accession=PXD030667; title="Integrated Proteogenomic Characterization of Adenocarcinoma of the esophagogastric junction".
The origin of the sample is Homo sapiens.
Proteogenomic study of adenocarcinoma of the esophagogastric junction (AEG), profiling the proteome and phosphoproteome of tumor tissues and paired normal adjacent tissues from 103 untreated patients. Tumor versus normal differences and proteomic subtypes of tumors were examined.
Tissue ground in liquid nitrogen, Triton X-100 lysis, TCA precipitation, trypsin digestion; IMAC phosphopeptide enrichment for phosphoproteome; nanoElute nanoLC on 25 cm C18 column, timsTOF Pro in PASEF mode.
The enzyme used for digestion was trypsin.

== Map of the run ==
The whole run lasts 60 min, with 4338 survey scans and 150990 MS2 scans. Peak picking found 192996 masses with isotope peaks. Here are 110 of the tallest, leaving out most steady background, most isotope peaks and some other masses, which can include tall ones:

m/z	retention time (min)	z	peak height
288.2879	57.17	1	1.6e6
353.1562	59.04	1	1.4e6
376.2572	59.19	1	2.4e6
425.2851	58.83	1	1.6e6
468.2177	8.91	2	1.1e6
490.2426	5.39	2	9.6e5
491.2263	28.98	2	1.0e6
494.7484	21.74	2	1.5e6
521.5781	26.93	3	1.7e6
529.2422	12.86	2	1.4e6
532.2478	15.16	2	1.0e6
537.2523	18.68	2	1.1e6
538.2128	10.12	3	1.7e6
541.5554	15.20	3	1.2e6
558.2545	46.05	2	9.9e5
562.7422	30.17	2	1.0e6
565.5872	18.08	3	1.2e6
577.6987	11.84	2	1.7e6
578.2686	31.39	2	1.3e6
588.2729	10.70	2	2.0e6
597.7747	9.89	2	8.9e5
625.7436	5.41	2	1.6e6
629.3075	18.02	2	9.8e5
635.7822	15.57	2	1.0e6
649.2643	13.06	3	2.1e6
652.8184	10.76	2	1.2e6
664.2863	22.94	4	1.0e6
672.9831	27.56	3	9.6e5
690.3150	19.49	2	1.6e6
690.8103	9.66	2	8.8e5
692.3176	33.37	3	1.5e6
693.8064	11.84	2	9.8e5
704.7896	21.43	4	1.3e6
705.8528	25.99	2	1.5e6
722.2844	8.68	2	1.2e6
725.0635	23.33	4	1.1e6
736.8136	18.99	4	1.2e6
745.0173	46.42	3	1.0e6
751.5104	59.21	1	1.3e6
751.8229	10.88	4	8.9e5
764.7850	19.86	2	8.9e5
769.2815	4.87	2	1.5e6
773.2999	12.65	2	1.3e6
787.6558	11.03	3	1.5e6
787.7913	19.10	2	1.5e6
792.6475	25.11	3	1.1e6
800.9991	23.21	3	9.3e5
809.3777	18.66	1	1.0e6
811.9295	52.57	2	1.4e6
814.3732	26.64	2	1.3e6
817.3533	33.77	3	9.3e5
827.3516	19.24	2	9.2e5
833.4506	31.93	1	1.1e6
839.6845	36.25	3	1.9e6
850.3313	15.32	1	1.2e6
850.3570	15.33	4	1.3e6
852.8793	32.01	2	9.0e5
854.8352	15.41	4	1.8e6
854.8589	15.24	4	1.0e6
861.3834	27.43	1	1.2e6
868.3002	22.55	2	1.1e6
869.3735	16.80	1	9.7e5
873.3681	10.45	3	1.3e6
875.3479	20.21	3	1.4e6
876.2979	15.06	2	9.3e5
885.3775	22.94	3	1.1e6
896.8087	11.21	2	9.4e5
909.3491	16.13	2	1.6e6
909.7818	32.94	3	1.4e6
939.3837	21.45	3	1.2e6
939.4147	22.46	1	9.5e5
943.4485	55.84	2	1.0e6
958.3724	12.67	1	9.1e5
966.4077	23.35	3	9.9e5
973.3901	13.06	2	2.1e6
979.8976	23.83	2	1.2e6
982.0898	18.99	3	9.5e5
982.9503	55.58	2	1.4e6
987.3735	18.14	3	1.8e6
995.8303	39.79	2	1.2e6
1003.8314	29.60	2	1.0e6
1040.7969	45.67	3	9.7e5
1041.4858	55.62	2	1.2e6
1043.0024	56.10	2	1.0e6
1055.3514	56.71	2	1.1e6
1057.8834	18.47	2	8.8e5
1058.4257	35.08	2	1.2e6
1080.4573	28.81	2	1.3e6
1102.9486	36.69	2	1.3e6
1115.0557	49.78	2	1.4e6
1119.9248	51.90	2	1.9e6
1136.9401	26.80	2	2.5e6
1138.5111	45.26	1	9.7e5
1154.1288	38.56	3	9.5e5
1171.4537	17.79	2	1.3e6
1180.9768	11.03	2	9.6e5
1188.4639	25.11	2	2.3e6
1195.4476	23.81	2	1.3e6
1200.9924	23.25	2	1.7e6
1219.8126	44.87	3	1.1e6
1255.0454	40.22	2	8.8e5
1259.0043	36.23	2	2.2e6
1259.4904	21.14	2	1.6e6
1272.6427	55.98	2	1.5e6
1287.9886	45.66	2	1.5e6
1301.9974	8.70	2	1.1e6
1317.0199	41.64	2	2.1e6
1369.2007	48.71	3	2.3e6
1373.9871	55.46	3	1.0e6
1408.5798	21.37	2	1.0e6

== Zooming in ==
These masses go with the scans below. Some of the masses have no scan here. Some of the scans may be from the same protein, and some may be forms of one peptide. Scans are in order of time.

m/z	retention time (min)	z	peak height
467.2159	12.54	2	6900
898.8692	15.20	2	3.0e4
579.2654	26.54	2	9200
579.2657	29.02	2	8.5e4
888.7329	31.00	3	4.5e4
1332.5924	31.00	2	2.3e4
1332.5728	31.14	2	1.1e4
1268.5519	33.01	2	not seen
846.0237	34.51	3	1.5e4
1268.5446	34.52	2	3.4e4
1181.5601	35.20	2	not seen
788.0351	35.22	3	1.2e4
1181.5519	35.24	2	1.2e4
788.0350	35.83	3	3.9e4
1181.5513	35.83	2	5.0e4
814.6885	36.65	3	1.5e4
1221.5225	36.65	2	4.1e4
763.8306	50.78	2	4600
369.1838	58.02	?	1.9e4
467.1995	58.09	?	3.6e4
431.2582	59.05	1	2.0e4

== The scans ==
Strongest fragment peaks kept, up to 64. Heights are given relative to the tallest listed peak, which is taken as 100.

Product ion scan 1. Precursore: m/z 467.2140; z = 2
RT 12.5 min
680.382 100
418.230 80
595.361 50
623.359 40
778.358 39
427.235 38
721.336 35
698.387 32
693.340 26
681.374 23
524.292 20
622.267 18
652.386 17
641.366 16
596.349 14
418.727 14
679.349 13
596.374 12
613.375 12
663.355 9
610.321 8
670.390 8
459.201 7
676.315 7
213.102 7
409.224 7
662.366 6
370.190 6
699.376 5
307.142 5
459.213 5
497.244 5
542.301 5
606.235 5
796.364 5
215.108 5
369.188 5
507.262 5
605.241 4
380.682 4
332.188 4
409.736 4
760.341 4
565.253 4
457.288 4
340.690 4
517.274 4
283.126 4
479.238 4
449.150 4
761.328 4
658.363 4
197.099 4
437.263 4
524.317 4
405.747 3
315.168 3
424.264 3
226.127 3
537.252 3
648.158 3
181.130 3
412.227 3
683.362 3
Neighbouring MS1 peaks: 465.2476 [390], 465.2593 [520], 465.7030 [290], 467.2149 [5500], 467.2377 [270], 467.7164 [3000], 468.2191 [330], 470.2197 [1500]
First choice: RS[Phospho]IQGVGH
How sure: near certain
Other candidates: none found
From: Inositol 1,4,5-trisphosphate-gated calcium channel ITPR3 (ITPR3, Q14573)
Annotation: y2 at 213.102, y4 at 369.188, y5 at 497.244, y6 at 610.321, b4 at 565.253, b4(2+) at 283.126, b5 at 622.267, b6 at 721.336, b7 at 778.358, y7-H3PO4 at 679.349, b2-H3PO4 at 226.127, b5-H3PO4 at 524.292, b5-NH3 at 605.241, b6-H3PO4 at 623.359, b7-H3PO4 at 680.382, b7-H2O at 760.341, b7-NH3 at 761.328, b7-H3PO4(2+) at 340.690, b7-H2O(2+) at 380.682, a4 at 537.252, a6 at 693.340, p-H3PO4(2+) at 418.230

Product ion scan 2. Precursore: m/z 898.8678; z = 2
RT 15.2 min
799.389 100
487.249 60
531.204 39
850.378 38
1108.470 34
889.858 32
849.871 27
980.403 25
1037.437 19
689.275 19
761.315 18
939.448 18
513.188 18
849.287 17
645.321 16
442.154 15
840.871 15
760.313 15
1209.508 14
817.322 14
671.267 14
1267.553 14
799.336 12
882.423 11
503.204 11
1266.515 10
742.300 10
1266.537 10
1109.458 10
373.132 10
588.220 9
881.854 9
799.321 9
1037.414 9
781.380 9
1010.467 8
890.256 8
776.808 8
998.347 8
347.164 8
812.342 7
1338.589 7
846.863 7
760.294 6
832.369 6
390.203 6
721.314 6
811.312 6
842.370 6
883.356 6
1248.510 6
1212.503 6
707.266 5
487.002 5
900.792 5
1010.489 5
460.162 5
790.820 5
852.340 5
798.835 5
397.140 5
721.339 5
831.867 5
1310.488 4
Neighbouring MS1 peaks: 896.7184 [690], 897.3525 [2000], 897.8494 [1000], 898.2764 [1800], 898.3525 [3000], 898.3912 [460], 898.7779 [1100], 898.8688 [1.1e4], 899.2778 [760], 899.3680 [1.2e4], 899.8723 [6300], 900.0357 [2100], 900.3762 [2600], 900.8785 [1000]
First choice: AEGDSAGTAGT[Phospho]PGGTPAGDK
How sure: near certain
Other candidates: none found
From: SWI/SNF-related matrix-associated actin-dependent regulator of chromatin subfamily D member 2 (SMARCD2, Q92925)
Annotation: y4 at 390.203, y5 at 487.249, y7 at 645.321, y9 at 799.389, y10 at 980.403, y11 at 1037.437, y12 at 1108.470, y13 at 1209.508, y14 at 1266.537, y18(2+) at 798.835, b4 at 373.132, b5 at 460.162, b6 at 531.204, b7 at 588.220, b8 at 689.275, b9 at 760.313, b10 at 817.322, b11 at 998.347, b15 at 1310.488, y9-H2O at 781.380, y10-H3PO4 at 882.423, y11-H3PO4 at 939.448, y12-H3PO4 at 1010.489, y14-H2O at 1248.510, y17-H3PO4(2+) at 721.339, y17-H2O(2+) at 761.315, b5-H2O at 442.154, b6-H2O at 513.188, b8-H2O at 671.267, b9-H2O at 742.300, b10-H2O at 799.321, b15-H3PO4 at 1212.503, p-H3PO4(2+) at 849.871, p-H2O(2+) at 889.858, p-H3PO4(2+) iso1 at 850.378

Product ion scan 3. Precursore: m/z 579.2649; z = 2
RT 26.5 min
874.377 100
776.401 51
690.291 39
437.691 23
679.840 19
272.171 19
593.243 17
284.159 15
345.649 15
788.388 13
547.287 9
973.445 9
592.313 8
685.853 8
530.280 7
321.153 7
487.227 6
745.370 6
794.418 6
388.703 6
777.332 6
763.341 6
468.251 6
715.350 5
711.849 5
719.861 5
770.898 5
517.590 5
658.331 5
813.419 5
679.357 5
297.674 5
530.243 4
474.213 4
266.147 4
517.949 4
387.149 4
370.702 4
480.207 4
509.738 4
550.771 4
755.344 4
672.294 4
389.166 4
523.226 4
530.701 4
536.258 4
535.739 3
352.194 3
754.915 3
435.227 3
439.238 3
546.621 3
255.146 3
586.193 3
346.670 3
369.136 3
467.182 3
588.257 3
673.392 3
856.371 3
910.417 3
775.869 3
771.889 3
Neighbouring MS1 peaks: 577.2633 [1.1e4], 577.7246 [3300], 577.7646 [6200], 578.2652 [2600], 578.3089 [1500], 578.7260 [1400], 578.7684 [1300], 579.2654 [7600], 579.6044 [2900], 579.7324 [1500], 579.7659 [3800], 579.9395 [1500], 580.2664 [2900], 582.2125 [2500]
First choice: SPVPSPPGS[Phospho]PR
How sure: near certain
Other candidates: none found
From: Heat shock 70 kDa protein 12B (HSPA12B, Q96MM6)
Annotation: y2 at 272.171, y5 at 593.243, y6 at 690.291, y6(2+) at 345.649, y7 at 777.332, y7(2+) at 389.166, y8 at 874.377, y8(2+) at 437.691, y9 at 973.445, y9(2+) at 487.227, b3 at 284.159, b5 at 468.251, y2-NH3 at 255.146, y6-H3PO4 at 592.313, y6-H2O at 672.294, y7-H3PO4 at 679.357, y8-H3PO4 at 776.401, y8-H2O at 856.371, y8-H3PO4(2+) at 388.703, b3-H2O at 266.147, b6-H2O at 547.287, b9-H3PO4 at 788.388, p-H3PO4(2+) at 530.280

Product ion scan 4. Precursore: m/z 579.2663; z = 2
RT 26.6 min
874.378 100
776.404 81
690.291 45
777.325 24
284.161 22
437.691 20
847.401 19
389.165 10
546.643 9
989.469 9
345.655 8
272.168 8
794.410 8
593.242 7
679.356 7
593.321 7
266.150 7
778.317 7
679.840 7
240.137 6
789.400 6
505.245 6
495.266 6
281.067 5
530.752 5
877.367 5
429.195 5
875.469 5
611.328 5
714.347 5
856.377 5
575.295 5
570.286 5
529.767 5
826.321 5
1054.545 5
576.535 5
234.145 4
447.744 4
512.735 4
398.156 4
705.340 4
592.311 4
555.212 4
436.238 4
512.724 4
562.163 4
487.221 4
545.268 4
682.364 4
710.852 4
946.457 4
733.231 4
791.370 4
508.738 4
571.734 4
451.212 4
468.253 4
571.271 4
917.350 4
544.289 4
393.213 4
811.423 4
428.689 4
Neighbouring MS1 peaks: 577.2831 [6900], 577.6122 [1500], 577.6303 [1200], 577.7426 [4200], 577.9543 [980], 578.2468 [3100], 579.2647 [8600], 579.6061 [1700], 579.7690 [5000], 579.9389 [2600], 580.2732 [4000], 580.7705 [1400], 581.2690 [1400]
Same precursor as scan 3 and at about the same time. The peaks in common include scan 3's y5, y6, y6(2+), y7, y7(2+), y8, y8(2+) and y9(2+).
First choice: SPVPSPPGS[Phospho]PR
How sure: near certain
Other candidates: none found
From: Heat shock 70 kDa protein 12B (HSPA12B, Q96MM6)
Annotation: y2 at 272.168, y5 at 593.242, y6 at 690.291, y6(2+) at 345.655, y7 at 777.325, y7(2+) at 389.165, y8 at 874.378, y8(2+) at 437.691, y9(2+) at 487.221, b3 at 284.161, b5 at 468.253, y5-H3PO4 at 495.266, y6-H3PO4 at 592.311, y7-H3PO4 at 679.356, y8-H3PO4 at 776.404, y8-H2O at 856.377, y8-H2O(2+) at 428.689, y9-H3PO4 at 875.469, b3-H2O at 266.150

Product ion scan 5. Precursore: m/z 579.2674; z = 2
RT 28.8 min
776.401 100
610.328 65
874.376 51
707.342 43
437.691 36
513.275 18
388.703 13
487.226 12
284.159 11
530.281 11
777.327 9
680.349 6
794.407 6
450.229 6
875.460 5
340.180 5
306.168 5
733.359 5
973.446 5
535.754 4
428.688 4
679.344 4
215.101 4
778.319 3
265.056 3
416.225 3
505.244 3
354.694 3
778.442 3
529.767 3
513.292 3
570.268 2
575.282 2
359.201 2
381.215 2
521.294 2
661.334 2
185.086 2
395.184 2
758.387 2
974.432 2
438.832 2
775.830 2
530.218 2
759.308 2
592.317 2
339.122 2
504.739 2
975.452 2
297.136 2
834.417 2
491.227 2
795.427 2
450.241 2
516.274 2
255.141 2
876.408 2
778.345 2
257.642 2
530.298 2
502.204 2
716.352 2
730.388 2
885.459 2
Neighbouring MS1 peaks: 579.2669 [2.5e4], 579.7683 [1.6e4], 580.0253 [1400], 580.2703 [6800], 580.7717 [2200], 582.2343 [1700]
The same precursor as scan 4, but 2 min later. A modification may sit on another residue here, which would move the fragments between the two sites. Shared peaks include that scan's b3, y7, y8, y8(2+) and y9(2+).
First choice: SPVPS[Phospho]PPGSPR
How sure: near certain
Other candidates: none found
From: Heat shock 70 kDa protein 12B (HSPA12B, Q96MM6)
Annotation: y3 at 359.201, y4 at 416.225, y5 at 513.275, y6 at 610.328, y7 at 777.327, y8 at 874.376, y8(2+) at 437.691, y9 at 973.446, y9(2+) at 487.226, y10(2+) at 535.754, b3 at 284.159, b4 at 381.215, y2-NH3 at 255.141, y6-H2O at 592.317, y7-H3PO4 at 679.344, y7-H2O at 759.308, y7-H3PO4(2+) at 340.180, y8-H3PO4 at 776.401, y8-H3PO4(2+) at 388.703, y8-H2O(2+) at 428.688, y9-H3PO4 at 875.460, b5-H3PO4 at 450.229, p-H3PO4(2+) at 530.281, p-H2O(2+) at 570.268, PS[Phospho] internal at 265.056

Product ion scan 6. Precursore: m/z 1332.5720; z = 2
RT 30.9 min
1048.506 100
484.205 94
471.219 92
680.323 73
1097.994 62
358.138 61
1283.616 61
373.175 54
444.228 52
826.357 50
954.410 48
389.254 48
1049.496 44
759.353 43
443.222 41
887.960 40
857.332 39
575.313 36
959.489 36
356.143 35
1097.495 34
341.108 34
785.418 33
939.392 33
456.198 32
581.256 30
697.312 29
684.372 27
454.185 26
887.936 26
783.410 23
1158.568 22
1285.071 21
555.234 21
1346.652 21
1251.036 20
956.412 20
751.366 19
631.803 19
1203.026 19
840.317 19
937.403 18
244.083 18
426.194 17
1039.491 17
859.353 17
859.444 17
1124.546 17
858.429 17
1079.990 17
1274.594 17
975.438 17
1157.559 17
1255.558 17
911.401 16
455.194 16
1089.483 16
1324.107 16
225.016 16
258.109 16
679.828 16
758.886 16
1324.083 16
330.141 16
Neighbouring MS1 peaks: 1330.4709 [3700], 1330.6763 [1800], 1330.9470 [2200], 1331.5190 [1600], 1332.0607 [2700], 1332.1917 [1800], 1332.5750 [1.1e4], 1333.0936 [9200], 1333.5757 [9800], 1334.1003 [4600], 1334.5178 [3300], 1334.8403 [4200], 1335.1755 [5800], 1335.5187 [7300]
First choice: AGDNIPEEQPVASTPTTVS[Phospho]DGENKK
How sure: very likely
Other candidates: none found
From: Thioredoxin-related transmembrane protein 2 (TMX2, Q9Y320)
Annotation: y3 at 389.254, y5 at 575.313, y7 at 857.332, y8 at 956.412, y11 at 1255.558, y20(2+) at 1097.495, b4 at 358.138, b5 at 471.219, b7 at 697.312, b8 at 826.357, b9 at 954.410, y7-H3PO4 at 759.353, y7-NH3 at 840.317, y8-H3PO4 at 858.429, y8-NH3 at 939.392, y9-H3PO4 at 959.489, y11-H3PO4 at 1157.559, y17-NH3(2+) at 911.401, y18-H2O(2+) at 975.438, y20-H3PO4(2+) at 1048.506, b4-NH3 at 341.108, b5-NH3 at 454.185, b9-NH3 at 937.403, b24-NH3(2+) at 1251.036, a4 at 330.141, a5 at 443.222, p-H3PO4(2+) at 1283.616, p-NH3(2+) at 1324.083, EQ internal at 258.109, PEE internal at 356.143, PEEQ internal at 484.205, PEEQP internal at 581.256, PEEQPV internal at 680.323, y20(2+) iso1 at 1097.994, y11-H3PO4 iso1 at 1158.568

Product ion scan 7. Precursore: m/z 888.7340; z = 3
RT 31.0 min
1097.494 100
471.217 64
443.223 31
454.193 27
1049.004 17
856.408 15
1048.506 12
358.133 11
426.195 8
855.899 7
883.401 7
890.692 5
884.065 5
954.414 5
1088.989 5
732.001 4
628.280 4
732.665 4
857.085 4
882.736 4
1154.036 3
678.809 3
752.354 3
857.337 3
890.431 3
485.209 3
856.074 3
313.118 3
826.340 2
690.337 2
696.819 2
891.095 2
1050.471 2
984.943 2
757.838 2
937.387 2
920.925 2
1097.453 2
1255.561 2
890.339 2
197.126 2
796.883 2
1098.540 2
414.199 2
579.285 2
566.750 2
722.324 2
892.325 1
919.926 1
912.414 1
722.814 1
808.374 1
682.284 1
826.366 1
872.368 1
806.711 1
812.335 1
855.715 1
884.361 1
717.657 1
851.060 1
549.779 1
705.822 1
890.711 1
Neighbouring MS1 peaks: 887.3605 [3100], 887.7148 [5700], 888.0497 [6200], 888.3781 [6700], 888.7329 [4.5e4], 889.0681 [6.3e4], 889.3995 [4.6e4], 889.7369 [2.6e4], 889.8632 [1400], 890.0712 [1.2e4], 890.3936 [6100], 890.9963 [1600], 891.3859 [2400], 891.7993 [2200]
Same neutral mass as scan 6, in a different charge state and at about the same time. Shared peaks include that scan's b4, b5, b9, y7, y11 and y20(2+).
First choice: AGDNIPEEQPVASTPTTVS[Phospho]DGENKK
How sure: very likely
Other candidates: none found
From: Thioredoxin-related transmembrane protein 2 (TMX2, Q9Y320)
Annotation: y6 at 690.337, y7 at 857.337, y11 at 1255.561, y11(2+) at 628.280, y12(2+) at 678.809, y13(2+) at 722.324, y14(2+) at 757.838, y16(2+) at 855.899, y17(2+) at 919.926, y20(2+) at 1097.494, y21(2+) at 1154.036, b4 at 358.133, b5 at 471.217, b9 at 954.414, y11-H3PO4(2+) at 579.285, y20-H3PO4(2+) at 1048.506, y20-NH3(2+) at 1088.989, b5-NH3 at 454.193, b9-NH3 at 937.387, a5 at 443.223, p-H3PO4(3+) at 856.074, p-H2O(3+) at 882.736, PV internal at 197.126, y20-H3PO4(2+) iso1 at 1049.004

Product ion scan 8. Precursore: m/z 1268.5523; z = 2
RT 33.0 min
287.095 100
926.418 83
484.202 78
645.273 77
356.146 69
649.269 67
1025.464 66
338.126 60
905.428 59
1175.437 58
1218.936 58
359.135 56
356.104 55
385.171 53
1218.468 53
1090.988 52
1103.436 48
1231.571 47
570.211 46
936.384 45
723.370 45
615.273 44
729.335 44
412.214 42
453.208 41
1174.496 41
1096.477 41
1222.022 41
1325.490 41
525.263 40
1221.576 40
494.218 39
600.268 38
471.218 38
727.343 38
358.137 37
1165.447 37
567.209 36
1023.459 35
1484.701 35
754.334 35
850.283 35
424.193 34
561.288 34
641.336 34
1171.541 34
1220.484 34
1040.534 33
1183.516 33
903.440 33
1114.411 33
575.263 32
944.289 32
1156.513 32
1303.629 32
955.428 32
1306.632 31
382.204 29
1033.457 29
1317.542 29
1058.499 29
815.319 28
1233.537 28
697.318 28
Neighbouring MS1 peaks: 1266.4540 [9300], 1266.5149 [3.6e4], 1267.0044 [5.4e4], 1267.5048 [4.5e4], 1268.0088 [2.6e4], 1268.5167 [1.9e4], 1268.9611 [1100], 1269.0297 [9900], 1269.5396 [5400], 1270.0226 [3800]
Against scan 6, this peptide measures about 128.04 Da lighter. Recurring here: scan 6's b4, b5 and b7. Moved by the same mass, divided by the ion's charge: scan 6's y20(2+) to 1033.457 (y19(2+) here).
First choice: AGDNIPEEQPVAST[Phospho]PTTVSDGENK
How sure: toss-up
Other candidates: AGDNIPEEQPVAS[Phospho]TPTTVSDGENK (long shot); AGDNIPEEQPVASTPT[Phospho]TVSDGENK (long shot); AGDNIPEEQPVASTPTT[Phospho]VSDGENK (long shot)
These differ only in where the modification sits.
From: Thioredoxin-related transmembrane protein 2 (TMX2, Q9Y320)
Annotation under the best match: y19(2+) at 1033.457, b4 at 358.137, b5 at 471.218, b7 at 697.318, b12 at 1221.576, b5-H2O at 453.208

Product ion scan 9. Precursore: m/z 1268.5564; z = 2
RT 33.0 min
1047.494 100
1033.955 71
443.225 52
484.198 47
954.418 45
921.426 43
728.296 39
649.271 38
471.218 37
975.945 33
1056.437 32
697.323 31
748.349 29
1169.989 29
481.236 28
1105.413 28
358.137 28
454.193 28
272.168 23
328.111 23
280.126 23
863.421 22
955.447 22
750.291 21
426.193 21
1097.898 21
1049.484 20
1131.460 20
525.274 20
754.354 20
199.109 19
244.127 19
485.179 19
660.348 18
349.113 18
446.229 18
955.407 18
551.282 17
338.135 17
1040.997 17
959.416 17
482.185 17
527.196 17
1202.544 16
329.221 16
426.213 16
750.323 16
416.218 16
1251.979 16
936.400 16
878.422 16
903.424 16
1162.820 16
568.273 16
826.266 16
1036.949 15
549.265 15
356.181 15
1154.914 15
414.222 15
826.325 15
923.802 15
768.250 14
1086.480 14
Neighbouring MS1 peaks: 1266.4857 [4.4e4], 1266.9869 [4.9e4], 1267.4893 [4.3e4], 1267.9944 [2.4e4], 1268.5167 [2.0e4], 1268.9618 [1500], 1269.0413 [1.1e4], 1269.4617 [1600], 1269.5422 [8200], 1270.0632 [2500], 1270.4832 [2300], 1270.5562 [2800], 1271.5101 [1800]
First choice: AGDNIPEEQPVAST[Phospho]PTTVSDGENK
How sure: toss-up
Other candidates: AGDNIPEEQPVAS[Phospho]TPTTVSDGENK (toss-up)
These differ only in where the modification sits.
From: Thioredoxin-related transmembrane protein 2 (TMX2, Q9Y320)
Annotation under the best match: y6 at 649.271, y7 at 748.349, y10 at 1047.494, b4 at 358.137, b5 at 471.218, b6 at 568.273, b7 at 697.323, b9 at 954.418, y2-NH3 at 244.127, y20-H3PO4(2+) at 1040.997, b5-NH3 at 454.193, b9-H2O at 936.400, a5 at 443.225

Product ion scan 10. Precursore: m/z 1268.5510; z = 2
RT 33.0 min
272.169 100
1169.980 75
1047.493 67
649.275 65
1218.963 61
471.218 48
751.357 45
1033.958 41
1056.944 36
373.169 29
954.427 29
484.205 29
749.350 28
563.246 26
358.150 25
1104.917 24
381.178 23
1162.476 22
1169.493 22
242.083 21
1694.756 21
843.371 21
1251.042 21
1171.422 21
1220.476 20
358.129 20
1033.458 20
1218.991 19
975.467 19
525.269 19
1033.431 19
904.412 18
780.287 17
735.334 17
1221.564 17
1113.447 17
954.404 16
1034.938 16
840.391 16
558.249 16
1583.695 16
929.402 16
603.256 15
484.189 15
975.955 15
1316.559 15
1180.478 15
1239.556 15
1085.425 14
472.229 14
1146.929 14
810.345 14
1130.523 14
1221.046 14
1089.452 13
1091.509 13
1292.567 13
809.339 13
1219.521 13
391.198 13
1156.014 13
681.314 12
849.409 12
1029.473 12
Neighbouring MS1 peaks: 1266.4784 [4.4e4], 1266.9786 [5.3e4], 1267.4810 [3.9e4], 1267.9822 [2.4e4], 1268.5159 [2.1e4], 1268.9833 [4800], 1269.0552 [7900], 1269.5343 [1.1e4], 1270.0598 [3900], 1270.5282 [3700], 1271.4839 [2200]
Against scan 6, this peptide measures about 128.04 Da lighter. The peaks in common include that scan's b4, b5 and b9. Moved by the same mass, divided by the ion's charge: that scan's y20(2+) to 1033.458 (y19(2+) here).
First choice: AGDNIPEEQPVAST[Phospho]PTTVSDGENK
How sure: likely
Other candidates: AGDNIPEEQPVAS[Phospho]TPTTVSDGENK (long shot)
These differ only in where the modification sits.
From: Thioredoxin-related transmembrane protein 2 (TMX2, Q9Y320)
Annotation under the best match: y6 at 649.275, y8 at 849.409, y10 at 1047.493, y19(2+) at 1033.458, b4 at 358.129, b5 at 471.218, b9 at 954.427, b12 at 1221.564, y3-NH3 at 373.169, y10-H2O at 1029.473, y11-H3PO4 at 1130.523, b8-NH3 at 809.339, PEEQ internal at 484.205, y19(2+) iso1 at 1033.958

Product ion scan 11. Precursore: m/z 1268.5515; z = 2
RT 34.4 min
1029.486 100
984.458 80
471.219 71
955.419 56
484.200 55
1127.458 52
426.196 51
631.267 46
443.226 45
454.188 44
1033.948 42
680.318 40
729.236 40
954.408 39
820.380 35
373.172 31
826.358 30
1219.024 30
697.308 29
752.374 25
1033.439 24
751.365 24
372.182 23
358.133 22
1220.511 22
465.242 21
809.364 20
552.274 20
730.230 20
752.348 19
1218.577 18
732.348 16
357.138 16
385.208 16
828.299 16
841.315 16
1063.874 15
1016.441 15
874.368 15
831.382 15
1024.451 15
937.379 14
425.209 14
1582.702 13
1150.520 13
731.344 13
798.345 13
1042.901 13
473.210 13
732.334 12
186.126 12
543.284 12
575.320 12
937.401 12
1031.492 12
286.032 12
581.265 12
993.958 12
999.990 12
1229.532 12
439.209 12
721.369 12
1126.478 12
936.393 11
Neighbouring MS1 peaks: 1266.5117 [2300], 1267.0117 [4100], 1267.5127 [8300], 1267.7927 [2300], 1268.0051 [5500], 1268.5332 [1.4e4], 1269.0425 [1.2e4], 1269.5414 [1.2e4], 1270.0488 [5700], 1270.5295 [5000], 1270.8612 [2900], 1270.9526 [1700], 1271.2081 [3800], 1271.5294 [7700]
Against scan 6, the neutral mass is about 128.04 Da lighter. Recurring here: that scan's b4, b5, b7, b8 and b9.
First choice: AGDNIPEEQPVASTPTTVS[Phospho]DGENK
How sure: very likely
Other candidates: none found
From: Thioredoxin-related transmembrane protein 2 (TMX2, Q9Y320)
Annotation: y6 at 729.236, y7 at 828.299, y10 at 1127.458, y15 at 1582.702, y19(2+) at 1033.439, b4 at 358.133, b5 at 471.219, b7 at 697.308, b8 at 826.358, b9 at 954.408, b11 at 1150.520, y3-H2O at 372.182, y3-NH3 at 373.172, y6-H3PO4 at 631.267, y8-H3PO4 at 831.382, y10-H3PO4 at 1029.486, y19-H3PO4(2+) at 984.458, y19-H2O(2+) at 1024.451, b5-NH3 at 454.188, b9-H2O at 936.393, b9-NH3 at 937.401, PEEQ internal at 484.200, PEEQPV internal at 680.318, y19(2+) iso1 at 1033.948

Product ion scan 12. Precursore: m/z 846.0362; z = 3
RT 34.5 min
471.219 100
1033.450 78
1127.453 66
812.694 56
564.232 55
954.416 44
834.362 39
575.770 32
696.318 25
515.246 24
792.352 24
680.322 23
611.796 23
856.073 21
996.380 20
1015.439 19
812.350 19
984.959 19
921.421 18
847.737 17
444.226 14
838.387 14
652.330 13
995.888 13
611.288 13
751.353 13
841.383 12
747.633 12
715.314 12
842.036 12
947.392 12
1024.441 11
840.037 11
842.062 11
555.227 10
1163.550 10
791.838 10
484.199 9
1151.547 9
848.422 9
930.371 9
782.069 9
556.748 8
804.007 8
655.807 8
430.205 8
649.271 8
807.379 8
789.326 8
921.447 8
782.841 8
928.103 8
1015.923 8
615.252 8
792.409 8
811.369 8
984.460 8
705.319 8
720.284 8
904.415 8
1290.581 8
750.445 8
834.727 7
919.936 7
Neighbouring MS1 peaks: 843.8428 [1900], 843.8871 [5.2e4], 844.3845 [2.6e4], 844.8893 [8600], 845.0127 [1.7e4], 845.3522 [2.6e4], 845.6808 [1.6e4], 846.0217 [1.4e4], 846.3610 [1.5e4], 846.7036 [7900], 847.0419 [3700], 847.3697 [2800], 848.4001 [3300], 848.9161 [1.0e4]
First choice: AGDNIPEEQPVASTPTT[Phospho]VSDGENK
How sure: long shot
Other candidates: AGDNIPEEQPVASTPT[Phospho]TVSDGENK (long shot); AGDNIPEEQPVASTPTTVS[Phospho]DGENK (long shot)
These differ only in where the modification sits.
From: Thioredoxin-related transmembrane protein 2 (TMX2, Q9Y320), if the peptide is right
Annotation under the best match: y6 at 649.271, y10 at 1127.453, y10(2+) at 564.232, y15(2+) at 791.838, y19(2+) at 1033.450, b5 at 471.219, b9 at 954.416, y10-H3PO4(2+) at 515.246, y10-H2O(2+) at 555.227, y15-H2O(2+) at 782.841, y19-H3PO4(2+) at 984.460, y19-H2O(2+) at 1024.441, b13-H2O at 1290.581, p-H2O(3+) at 840.037, PEEQ internal at 484.199, PEEQPV internal at 680.322

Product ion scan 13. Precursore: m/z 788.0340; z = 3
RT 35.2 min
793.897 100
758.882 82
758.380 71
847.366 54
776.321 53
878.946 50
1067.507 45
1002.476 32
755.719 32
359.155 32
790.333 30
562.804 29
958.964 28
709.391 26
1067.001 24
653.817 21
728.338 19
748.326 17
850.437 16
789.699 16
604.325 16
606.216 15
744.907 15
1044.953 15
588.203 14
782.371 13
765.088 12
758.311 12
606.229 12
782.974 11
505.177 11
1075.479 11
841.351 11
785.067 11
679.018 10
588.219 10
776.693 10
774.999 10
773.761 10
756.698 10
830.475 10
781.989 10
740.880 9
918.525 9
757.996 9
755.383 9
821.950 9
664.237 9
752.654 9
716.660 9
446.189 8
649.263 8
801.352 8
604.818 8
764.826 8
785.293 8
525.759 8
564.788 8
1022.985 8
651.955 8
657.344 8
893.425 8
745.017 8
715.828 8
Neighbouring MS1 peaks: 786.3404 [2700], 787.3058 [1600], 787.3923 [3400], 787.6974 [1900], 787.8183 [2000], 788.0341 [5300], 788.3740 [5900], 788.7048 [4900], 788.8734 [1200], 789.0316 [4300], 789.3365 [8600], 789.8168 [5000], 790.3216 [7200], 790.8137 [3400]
First choice: TQESC[Carbamidomethyl]GIAPLT[Phospho]PSQSPKPEVR
How sure: very likely
Other candidates: TQESC[Carbamidomethyl]GIAPLTPSQS[Phospho]PKPEVR (long shot)
These differ only in where the modification sits.
From: Heat shock 70 kDa protein 12B (HSPA12B, Q96MM6)
Annotation under the best match: y10(2+) at 562.804, y13(2+) at 758.380, y14(2+) at 793.897, y15(2+) at 850.437, y16(2+) at 878.946, y17(2+) at 958.964, y18(2+) at 1002.476, y19(2+) at 1067.001, b3 at 359.155, b4 at 446.189, b5 at 606.216, b7 at 776.321, b8 at 847.366, b19(2+) at 1044.953, y11-H3PO4(2+) at 604.325, y13-H3PO4(2+) at 709.391, y14-H3PO4(2+) at 744.907, b5-H2O at 588.203, b7-H2O at 758.311, a7 at 748.326, p-H3PO4(3+) at 755.383, p-NH3(3+) at 782.371, y13(2+) iso1 at 758.882, y19(2+) iso1 at 1067.507

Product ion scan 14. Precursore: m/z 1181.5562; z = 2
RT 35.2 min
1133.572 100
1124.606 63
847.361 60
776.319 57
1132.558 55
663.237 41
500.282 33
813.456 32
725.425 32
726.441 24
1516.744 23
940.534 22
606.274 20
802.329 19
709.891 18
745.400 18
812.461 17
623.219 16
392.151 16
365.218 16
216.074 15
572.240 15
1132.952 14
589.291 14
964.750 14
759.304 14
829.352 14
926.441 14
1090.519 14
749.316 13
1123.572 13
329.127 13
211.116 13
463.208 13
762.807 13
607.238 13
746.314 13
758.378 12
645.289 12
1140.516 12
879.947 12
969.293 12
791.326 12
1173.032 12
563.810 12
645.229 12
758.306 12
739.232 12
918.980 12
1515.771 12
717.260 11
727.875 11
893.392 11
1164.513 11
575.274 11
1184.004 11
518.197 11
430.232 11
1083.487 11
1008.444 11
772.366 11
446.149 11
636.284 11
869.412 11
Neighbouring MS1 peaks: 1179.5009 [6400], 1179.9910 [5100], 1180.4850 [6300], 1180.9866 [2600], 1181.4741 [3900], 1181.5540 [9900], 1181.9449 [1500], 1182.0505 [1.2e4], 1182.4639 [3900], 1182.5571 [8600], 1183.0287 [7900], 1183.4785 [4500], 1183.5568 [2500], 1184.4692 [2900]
The same neutral mass as scan 13, at another charge and at about the same time. The peaks in common include that scan's b7, b8 and y13(2+).
First choice: TQESC[Carbamidomethyl]GIAPLT[Phospho]PSQSPKPEVR
How sure: very likely
Other candidates: none found
From: Heat shock 70 kDa protein 12B (HSPA12B, Q96MM6)
Annotation: y4 at 500.282, y6 at 725.425, y7 at 812.461, y8 at 940.534, y10 at 1124.606, y13 at 1515.771, y13(2+) at 758.378, b6 at 663.237, b7 at 776.319, b8 at 847.361, b6-H2O at 645.229, b7-H2O at 758.306, b7-NH3 at 759.304, b8-H2O at 829.352, b11-H3PO4 at 1140.516, p-H3PO4(2+) at 1132.558, p-NH3(2+) at 1173.032

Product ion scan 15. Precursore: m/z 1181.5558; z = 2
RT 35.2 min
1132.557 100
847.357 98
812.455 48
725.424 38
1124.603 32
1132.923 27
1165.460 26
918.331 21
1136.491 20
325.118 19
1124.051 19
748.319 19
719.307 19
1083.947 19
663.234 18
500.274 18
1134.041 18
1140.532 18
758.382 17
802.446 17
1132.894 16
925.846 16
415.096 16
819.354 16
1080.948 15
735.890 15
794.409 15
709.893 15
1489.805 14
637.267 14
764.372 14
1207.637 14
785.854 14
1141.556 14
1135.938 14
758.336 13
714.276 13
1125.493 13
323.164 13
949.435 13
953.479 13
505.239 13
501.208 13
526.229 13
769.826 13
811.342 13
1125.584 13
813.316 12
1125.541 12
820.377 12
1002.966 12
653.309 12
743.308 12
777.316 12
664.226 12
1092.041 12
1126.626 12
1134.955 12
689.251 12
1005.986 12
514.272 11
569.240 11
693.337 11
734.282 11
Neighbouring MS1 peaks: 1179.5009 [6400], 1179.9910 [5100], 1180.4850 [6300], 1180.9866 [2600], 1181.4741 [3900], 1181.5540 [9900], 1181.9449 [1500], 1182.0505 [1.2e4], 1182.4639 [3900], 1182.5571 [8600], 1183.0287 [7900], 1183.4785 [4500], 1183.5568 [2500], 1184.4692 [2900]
Same precursor as scan 14 and at about the same time. The peaks in common include that scan's b6, b8, y4, y6, y7, y10 and y13(2+).
First choice: TQESC[Carbamidomethyl]GIAPLT[Phospho]PSQSPKPEVR
How sure: very likely
Other candidates: none found
From: Heat shock 70 kDa protein 12B (HSPA12B, Q96MM6)
Annotation: y4 at 500.274, y6 at 725.424, y7 at 812.455, y10 at 1124.603, y11(2+) at 653.309, y13(2+) at 758.382, b6 at 663.234, b8 at 847.357, y11-H3PO4 at 1207.637, y18-H3PO4(2+) at 953.479, b11-H3PO4 at 1140.532, p-H3PO4(2+) at 1132.557

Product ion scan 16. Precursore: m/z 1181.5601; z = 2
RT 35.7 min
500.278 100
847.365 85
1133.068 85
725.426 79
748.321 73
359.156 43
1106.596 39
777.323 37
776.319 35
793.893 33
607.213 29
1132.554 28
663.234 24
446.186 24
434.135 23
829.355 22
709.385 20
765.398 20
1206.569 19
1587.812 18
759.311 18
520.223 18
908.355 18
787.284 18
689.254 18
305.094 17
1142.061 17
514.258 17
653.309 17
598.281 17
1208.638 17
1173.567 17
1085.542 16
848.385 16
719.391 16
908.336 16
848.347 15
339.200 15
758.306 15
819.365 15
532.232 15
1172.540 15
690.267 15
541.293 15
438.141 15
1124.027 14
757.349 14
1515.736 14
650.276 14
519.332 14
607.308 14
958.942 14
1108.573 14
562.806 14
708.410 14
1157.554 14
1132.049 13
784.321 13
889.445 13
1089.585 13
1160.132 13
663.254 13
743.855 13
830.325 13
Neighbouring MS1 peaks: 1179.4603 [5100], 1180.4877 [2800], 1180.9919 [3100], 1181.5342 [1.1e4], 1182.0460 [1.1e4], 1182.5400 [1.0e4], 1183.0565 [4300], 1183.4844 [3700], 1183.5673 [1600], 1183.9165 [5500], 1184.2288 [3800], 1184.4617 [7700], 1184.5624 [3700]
The same precursor as scan 14. A modification may sit on another residue here, which would move the fragments between the two sites. Recurring here: scan 14's b6, b7, b8, y4 and y6.
First choice: TQESC[Carbamidomethyl]GIAPLTPSQS[Phospho]PKPEVR
How sure: likely
Other candidates: TQESC[Carbamidomethyl]GIAPLTPS[Phospho]QSPKPEVR (long shot)
These differ only in where the modification sits.
From: Heat shock 70 kDa protein 12B (HSPA12B, Q96MM6)
Annotation under the best match: y4 at 500.278, y6 at 725.426, y11(2+) at 653.309, y13 at 1515.736, y14(2+) at 793.893, b3 at 359.156, b4 at 446.186, b6 at 663.234, b7 at 776.319, b8 at 847.365, y10-H3PO4 at 1106.596, y13-H3PO4(2+) at 709.385, b7-H2O at 758.306, b8-H2O at 829.355, b8-NH3 at 830.325, a7 at 748.321, a8 at 819.365, p-H3PO4(2+) at 1132.554, p-H2O(2+) at 1172.540, GIAP internal at 339.200

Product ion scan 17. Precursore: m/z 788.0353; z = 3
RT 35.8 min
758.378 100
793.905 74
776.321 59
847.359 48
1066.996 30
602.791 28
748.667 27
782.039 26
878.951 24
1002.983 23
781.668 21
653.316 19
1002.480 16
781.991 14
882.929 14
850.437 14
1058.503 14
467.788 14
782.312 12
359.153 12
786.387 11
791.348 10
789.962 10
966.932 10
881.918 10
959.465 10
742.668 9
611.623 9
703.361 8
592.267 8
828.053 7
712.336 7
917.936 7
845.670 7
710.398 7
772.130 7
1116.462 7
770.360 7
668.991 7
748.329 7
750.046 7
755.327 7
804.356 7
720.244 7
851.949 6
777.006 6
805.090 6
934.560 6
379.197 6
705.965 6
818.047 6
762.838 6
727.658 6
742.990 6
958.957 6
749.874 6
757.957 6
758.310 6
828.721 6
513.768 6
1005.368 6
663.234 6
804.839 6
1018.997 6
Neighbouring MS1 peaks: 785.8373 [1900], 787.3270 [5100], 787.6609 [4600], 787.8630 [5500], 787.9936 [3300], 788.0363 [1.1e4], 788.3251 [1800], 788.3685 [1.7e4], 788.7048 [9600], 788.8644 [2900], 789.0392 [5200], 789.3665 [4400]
The same precursor as scan 13. A modification may sit on another residue here, which would move the fragments between the two sites. Recurring here: that scan's b8, y13(2+), y14(2+), y15(2+), y16(2+), y17(2+), y18(2+) and y19(2+).
First choice: TQESC[Carbamidomethyl]GIAPLTPSQS[Phospho]PKPEVR
How sure: likely
Other candidates: TQESC[Carbamidomethyl]GIAPLTPS[Phospho]QSPKPEVR (long shot)
These differ only in where the modification sits.
From: Heat shock 70 kDa protein 12B (HSPA12B, Q96MM6)
Annotation under the best match: y10(2+) at 602.791, y11(2+) at 653.316, y13(2+) at 758.378, y14(2+) at 793.905, y15(2+) at 850.437, y16(2+) at 878.951, y17(2+) at 958.957, y18(2+) at 1002.480, y19(2+) at 1066.996, b3 at 359.153, b6 at 663.234, b7 at 776.321, b8 at 847.359, y13-NH3(2+) at 749.874, y19-NH3(2+) at 1058.503, b7-H2O at 758.310, b17-H3PO4(2+) at 882.929, a7 at 748.329, p-H2O(3+) at 782.039, y17(2+) iso1 at 959.465, y18(2+) iso1 at 1002.983

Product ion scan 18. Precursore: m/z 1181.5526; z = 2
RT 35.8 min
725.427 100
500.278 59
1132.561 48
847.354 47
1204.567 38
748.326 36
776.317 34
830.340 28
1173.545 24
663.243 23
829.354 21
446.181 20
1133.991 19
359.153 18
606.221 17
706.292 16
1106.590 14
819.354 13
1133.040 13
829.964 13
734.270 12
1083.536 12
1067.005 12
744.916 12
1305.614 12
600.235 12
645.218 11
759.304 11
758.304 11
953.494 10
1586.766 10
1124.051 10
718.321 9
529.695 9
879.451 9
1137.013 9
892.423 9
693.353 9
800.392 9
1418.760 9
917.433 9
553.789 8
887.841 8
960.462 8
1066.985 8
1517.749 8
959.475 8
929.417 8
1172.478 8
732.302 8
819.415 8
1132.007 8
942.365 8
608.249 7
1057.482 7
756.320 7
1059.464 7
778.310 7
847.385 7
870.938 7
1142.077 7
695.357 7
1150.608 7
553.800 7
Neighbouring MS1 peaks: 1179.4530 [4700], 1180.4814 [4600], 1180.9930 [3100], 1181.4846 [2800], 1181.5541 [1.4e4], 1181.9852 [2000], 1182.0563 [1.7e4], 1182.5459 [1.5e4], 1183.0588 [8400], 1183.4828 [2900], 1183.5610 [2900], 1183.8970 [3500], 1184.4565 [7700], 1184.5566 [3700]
Same precursor as scan 15. A modification may sit on another residue here, which would move the fragments between the two sites. The peaks in common include scan 15's b6, b8, y4 and y6.
First choice: TQESC[Carbamidomethyl]GIAPLTPSQS[Phospho]PKPEVR
How sure: near certain
Other candidates: none found
From: Heat shock 70 kDa protein 12B (HSPA12B, Q96MM6)
Annotation: y4 at 500.278, y6 at 725.427, y7 at 892.423, y10 at 1204.567, y11 at 1305.614, y14 at 1586.766, y19(2+) at 1067.005, b3 at 359.153, b4 at 446.181, b5 at 606.221, b6 at 663.243, b7 at 776.317, b8 at 847.354, b10 at 1057.482, y10-H3PO4 at 1106.590, y10-H3PO4(2+) at 553.800, y14-H3PO4(2+) at 744.916, y16-H3PO4(2+) at 829.964, y18-H3PO4(2+) at 953.494, b6-H2O at 645.218, b7-H2O at 758.304, b7-NH3 at 759.304, b8-H2O at 829.354, b8-NH3 at 830.340, a7 at 748.326, p-H3PO4(2+) at 1132.561

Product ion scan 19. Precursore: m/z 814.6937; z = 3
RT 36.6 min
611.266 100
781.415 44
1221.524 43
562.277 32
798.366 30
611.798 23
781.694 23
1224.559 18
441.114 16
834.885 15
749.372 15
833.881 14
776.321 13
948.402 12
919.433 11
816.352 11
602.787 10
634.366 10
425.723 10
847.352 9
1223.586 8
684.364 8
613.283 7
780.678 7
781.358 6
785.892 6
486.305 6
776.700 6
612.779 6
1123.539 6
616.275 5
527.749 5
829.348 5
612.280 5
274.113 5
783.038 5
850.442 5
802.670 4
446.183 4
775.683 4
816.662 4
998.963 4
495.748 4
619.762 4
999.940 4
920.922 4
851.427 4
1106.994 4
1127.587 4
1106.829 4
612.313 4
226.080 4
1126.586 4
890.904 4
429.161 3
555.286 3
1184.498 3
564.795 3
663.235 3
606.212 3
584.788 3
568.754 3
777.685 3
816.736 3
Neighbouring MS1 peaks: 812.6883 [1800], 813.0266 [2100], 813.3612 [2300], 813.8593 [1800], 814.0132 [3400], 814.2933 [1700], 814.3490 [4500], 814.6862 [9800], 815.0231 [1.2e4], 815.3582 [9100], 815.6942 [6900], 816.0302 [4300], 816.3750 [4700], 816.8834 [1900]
Compared with scan 14, the neutral mass is about 79.96 Da heavier. Shared peaks include that scan's b6, b7 and b8. Moved by the same mass, divided by the ion's charge: that scan's y13(2+) to 798.366.
First choice: TQESC[Carbamidomethyl]GIAPLT[Phospho]PSQS[Phospho]PKPEVR
How sure: likely
Other candidates: TQESC[Carbamidomethyl]GIAPLT[Phospho]PS[Phospho]QSPKPEVR (long shot)
These differ only in where the modification sits.
From: Heat shock 70 kDa protein 12B (HSPA12B, Q96MM6)
Annotation under the best match: y10(2+) at 602.787, y13(2+) at 798.366, y14(2+) at 833.881, y17(2+) at 998.963, y19(2+) at 1106.994, b4 at 446.183, b5 at 606.212, b6 at 663.235, b7 at 776.321, b8 at 847.352, y13-H3PO4(2+) at 749.372, b4-NH3 at 429.161, b8-H2O at 829.348

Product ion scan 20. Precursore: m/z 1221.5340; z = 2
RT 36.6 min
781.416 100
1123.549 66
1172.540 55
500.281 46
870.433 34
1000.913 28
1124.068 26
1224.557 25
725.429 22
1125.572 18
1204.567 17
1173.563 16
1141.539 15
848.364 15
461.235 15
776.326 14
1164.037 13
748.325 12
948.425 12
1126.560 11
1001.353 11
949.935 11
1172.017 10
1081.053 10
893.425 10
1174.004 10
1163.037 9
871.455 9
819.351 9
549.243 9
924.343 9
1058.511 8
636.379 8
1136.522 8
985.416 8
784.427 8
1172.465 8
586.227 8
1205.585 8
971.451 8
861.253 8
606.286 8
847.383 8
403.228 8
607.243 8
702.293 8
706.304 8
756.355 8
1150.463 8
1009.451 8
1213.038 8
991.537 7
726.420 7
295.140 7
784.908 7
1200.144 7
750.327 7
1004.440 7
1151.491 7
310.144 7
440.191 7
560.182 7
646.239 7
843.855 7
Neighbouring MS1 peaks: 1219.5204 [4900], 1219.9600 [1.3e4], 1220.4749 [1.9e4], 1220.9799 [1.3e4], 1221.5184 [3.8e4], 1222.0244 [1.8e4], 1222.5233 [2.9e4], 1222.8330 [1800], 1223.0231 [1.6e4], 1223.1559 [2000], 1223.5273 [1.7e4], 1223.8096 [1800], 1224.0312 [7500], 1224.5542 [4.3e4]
Relative to scan 14, this peptide measures about 79.96 Da heavier. Recurring here: that scan's b7, y4 and y6. Moved by the same mass: scan 14's y10 to 1204.567.
First choice: TQESC[Carbamidomethyl]GIAPLT[Phospho]PSQS[Phospho]PKPEVR
How sure: toss-up
Other candidates: T[Phospho]QESC[Carbamidomethyl]GIAPLTPSQS[Phospho]PKPEVR (long shot); TQESC[Carbamidomethyl]GIAPLT[Phospho]PS[Phospho]QSPKPEVR (long shot)
These differ only in where the modification sits.
From: Heat shock 70 kDa protein 12B (HSPA12B, Q96MM6)
Annotation under the best match: y3 at 403.228, y4 at 500.281, y6 at 725.429, y10 at 1204.567, b7 at 776.326, b18-H3PO4(2+) at 971.451, a7 at 748.325, p-H3PO4(2+) at 1172.540, p-NH3(2+) at 1213.038

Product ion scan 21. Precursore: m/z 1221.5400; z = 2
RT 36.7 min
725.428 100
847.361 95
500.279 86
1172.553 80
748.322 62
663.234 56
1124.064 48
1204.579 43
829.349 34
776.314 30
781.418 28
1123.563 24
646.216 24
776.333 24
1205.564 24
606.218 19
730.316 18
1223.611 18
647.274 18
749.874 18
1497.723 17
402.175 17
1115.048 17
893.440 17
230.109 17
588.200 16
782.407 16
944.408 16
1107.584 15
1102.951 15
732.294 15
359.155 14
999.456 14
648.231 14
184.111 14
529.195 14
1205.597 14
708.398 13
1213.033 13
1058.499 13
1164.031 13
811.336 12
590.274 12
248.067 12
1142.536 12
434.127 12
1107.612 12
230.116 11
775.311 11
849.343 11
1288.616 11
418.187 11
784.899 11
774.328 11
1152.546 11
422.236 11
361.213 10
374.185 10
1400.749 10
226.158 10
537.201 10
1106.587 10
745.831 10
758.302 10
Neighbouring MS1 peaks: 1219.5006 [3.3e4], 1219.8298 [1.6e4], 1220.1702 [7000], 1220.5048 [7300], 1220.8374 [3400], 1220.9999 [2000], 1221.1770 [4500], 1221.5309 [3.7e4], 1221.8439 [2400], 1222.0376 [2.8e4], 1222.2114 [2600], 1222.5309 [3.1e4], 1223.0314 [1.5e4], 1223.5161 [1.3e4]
Against scan 14, this peptide measures about 79.97 Da heavier. Recurring here: that scan's b6, b7, b8, y4 and y6. Shifted by that mass: scan 14's y10 to 1204.579.
First choice: TQESC[Carbamidomethyl]GIAPLT[Phospho]PSQS[Phospho]PKPEVR
How sure: very likely
Other candidates: TQESC[Carbamidomethyl]GIAPLT[Phospho]PS[Phospho]QSPKPEVR (long shot)
These differ only in where the modification sits.
From: Heat shock 70 kDa protein 12B (HSPA12B, Q96MM6)
Annotation under the best match: y4 at 500.279, y6 at 725.428, y10 at 1204.579, b2 at 230.116, b3 at 359.155, b5 at 606.218, b6 at 663.234, b7 at 776.333, b8 at 847.361, b9 at 944.408, y6-NH3 at 708.398, y10-H3PO4 at 1106.587, y13-H3PO4 at 1497.723, y14-H3PO4(2+) at 784.899, b5-H2O at 588.200, b6-NH3 at 646.216, b7-H2O at 758.302, b8-H2O at 829.349, p-H3PO4(2+) at 1172.553, p-NH3(2+) at 1213.033, SC[Carbamidomethyl] internal at 248.067

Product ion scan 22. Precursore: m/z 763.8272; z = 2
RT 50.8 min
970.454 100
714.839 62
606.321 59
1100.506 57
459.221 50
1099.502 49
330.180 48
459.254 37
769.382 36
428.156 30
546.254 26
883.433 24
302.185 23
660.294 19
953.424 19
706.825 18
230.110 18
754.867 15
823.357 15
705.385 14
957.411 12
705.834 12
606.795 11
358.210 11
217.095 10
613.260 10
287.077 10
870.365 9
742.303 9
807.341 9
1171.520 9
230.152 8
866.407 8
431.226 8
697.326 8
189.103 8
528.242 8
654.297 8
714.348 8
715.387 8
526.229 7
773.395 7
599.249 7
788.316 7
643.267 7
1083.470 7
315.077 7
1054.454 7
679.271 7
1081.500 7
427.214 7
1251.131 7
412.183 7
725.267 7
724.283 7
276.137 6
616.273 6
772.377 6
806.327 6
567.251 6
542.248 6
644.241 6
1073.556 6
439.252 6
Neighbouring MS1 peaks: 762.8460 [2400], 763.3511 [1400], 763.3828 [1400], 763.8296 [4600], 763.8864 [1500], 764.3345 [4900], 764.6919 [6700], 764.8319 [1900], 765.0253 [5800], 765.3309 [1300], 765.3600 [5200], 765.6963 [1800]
First choice: S[Phospho]FLESNYFTKPN
How sure: near certain
Other candidates: none found
From: Zinc finger C3H1 domain-containing protein (ZFC3H1, O60293)
Annotation: y2 at 230.110, y3 at 358.210, y4 at 459.254, y5 at 606.321, y6 at 769.382, y7 at 883.433, y8 at 970.454, y9 at 1099.502, y10(2+) at 606.795, b2 at 315.077, b3 at 428.156, b5 at 644.241, y7-NH3 at 866.407, y8-NH3 at 953.424, y9-H2O at 1081.500, b2-H3PO4 at 217.095, b3-H3PO4 at 330.180, b4-H3PO4 at 459.221, b5-H3PO4 at 546.254, b6-H3PO4 at 660.294, b7-H3PO4 at 823.357, a2 at 287.077, p-H3PO4(2+) at 714.839, YFT internal at 412.183, NYFT internal at 526.229, y9 iso1 at 1100.506

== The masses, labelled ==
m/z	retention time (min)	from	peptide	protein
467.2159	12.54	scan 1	RS[Phospho]IQGVGH	ITPR3
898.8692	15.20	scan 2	AEGDSAGTAGT[Phospho]PGGTPAGDK	SMARCD2
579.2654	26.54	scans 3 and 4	SPVPSPPGS[Phospho]PR	HSPA12B
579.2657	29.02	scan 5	SPVPS[Phospho]PPGSPR	HSPA12B
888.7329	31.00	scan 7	AGDNIPEEQPVASTPTTVS[Phospho]DGENKK	TMX2
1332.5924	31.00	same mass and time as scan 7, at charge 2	AGDNIPEEQPVASTPTTVS[Phospho]DGENKK	TMX2
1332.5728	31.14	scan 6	AGDNIPEEQPVASTPTTVS[Phospho]DGENKK	TMX2
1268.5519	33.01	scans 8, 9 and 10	AGDNIPEEQPVAST[Phospho]PTTVSDGENK (site uncertain)	TMX2
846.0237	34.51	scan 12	AGDNIPEEQPVASTPTT[Phospho]VSDGENK (only a guess)	TMX2, if the peptide is right
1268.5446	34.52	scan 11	AGDNIPEEQPVASTPTTVS[Phospho]DGENK	TMX2
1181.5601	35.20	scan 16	TQESC[Carbamidomethyl]GIAPLTPSQS[Phospho]PKPEVR (site uncertain)	HSPA12B
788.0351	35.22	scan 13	TQESC[Carbamidomethyl]GIAPLT[Phospho]PSQSPKPEVR (site uncertain)	HSPA12B
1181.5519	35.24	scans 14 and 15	TQESC[Carbamidomethyl]GIAPLT[Phospho]PSQSPKPEVR	HSPA12B
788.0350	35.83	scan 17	TQESC[Carbamidomethyl]GIAPLTPSQS[Phospho]PKPEVR (site uncertain)	HSPA12B
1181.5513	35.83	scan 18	TQESC[Carbamidomethyl]GIAPLTPSQS[Phospho]PKPEVR	HSPA12B
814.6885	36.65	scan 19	TQESC[Carbamidomethyl]GIAPLT[Phospho]PSQS[Phospho]PKPEVR (site uncertain)	HSPA12B
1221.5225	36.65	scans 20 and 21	TQESC[Carbamidomethyl]GIAPLT[Phospho]PSQS[Phospho]PKPEVR (site uncertain)	HSPA12B
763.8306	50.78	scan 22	S[Phospho]FLESNYFTKPN	ZFC3H1
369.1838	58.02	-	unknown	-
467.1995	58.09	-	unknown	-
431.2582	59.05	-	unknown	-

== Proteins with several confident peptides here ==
- Scans 3, 4, 5, 13, 14, 15, 16, 17, 18, 19, 20 and 21: 2 peptides of Heat shock 70 kDa protein 12B (HSPA12B, Q96MM6). These scans cover residues 21-52 of its 686 residues.
- Scans 6, 7, 8, 9, 10 and 11: 2 peptides of Thioredoxin-related transmembrane protein 2 (TMX2, Q9Y320). These scans cover residues 270-294 of its 296 residues. Scan 12 may belong here too.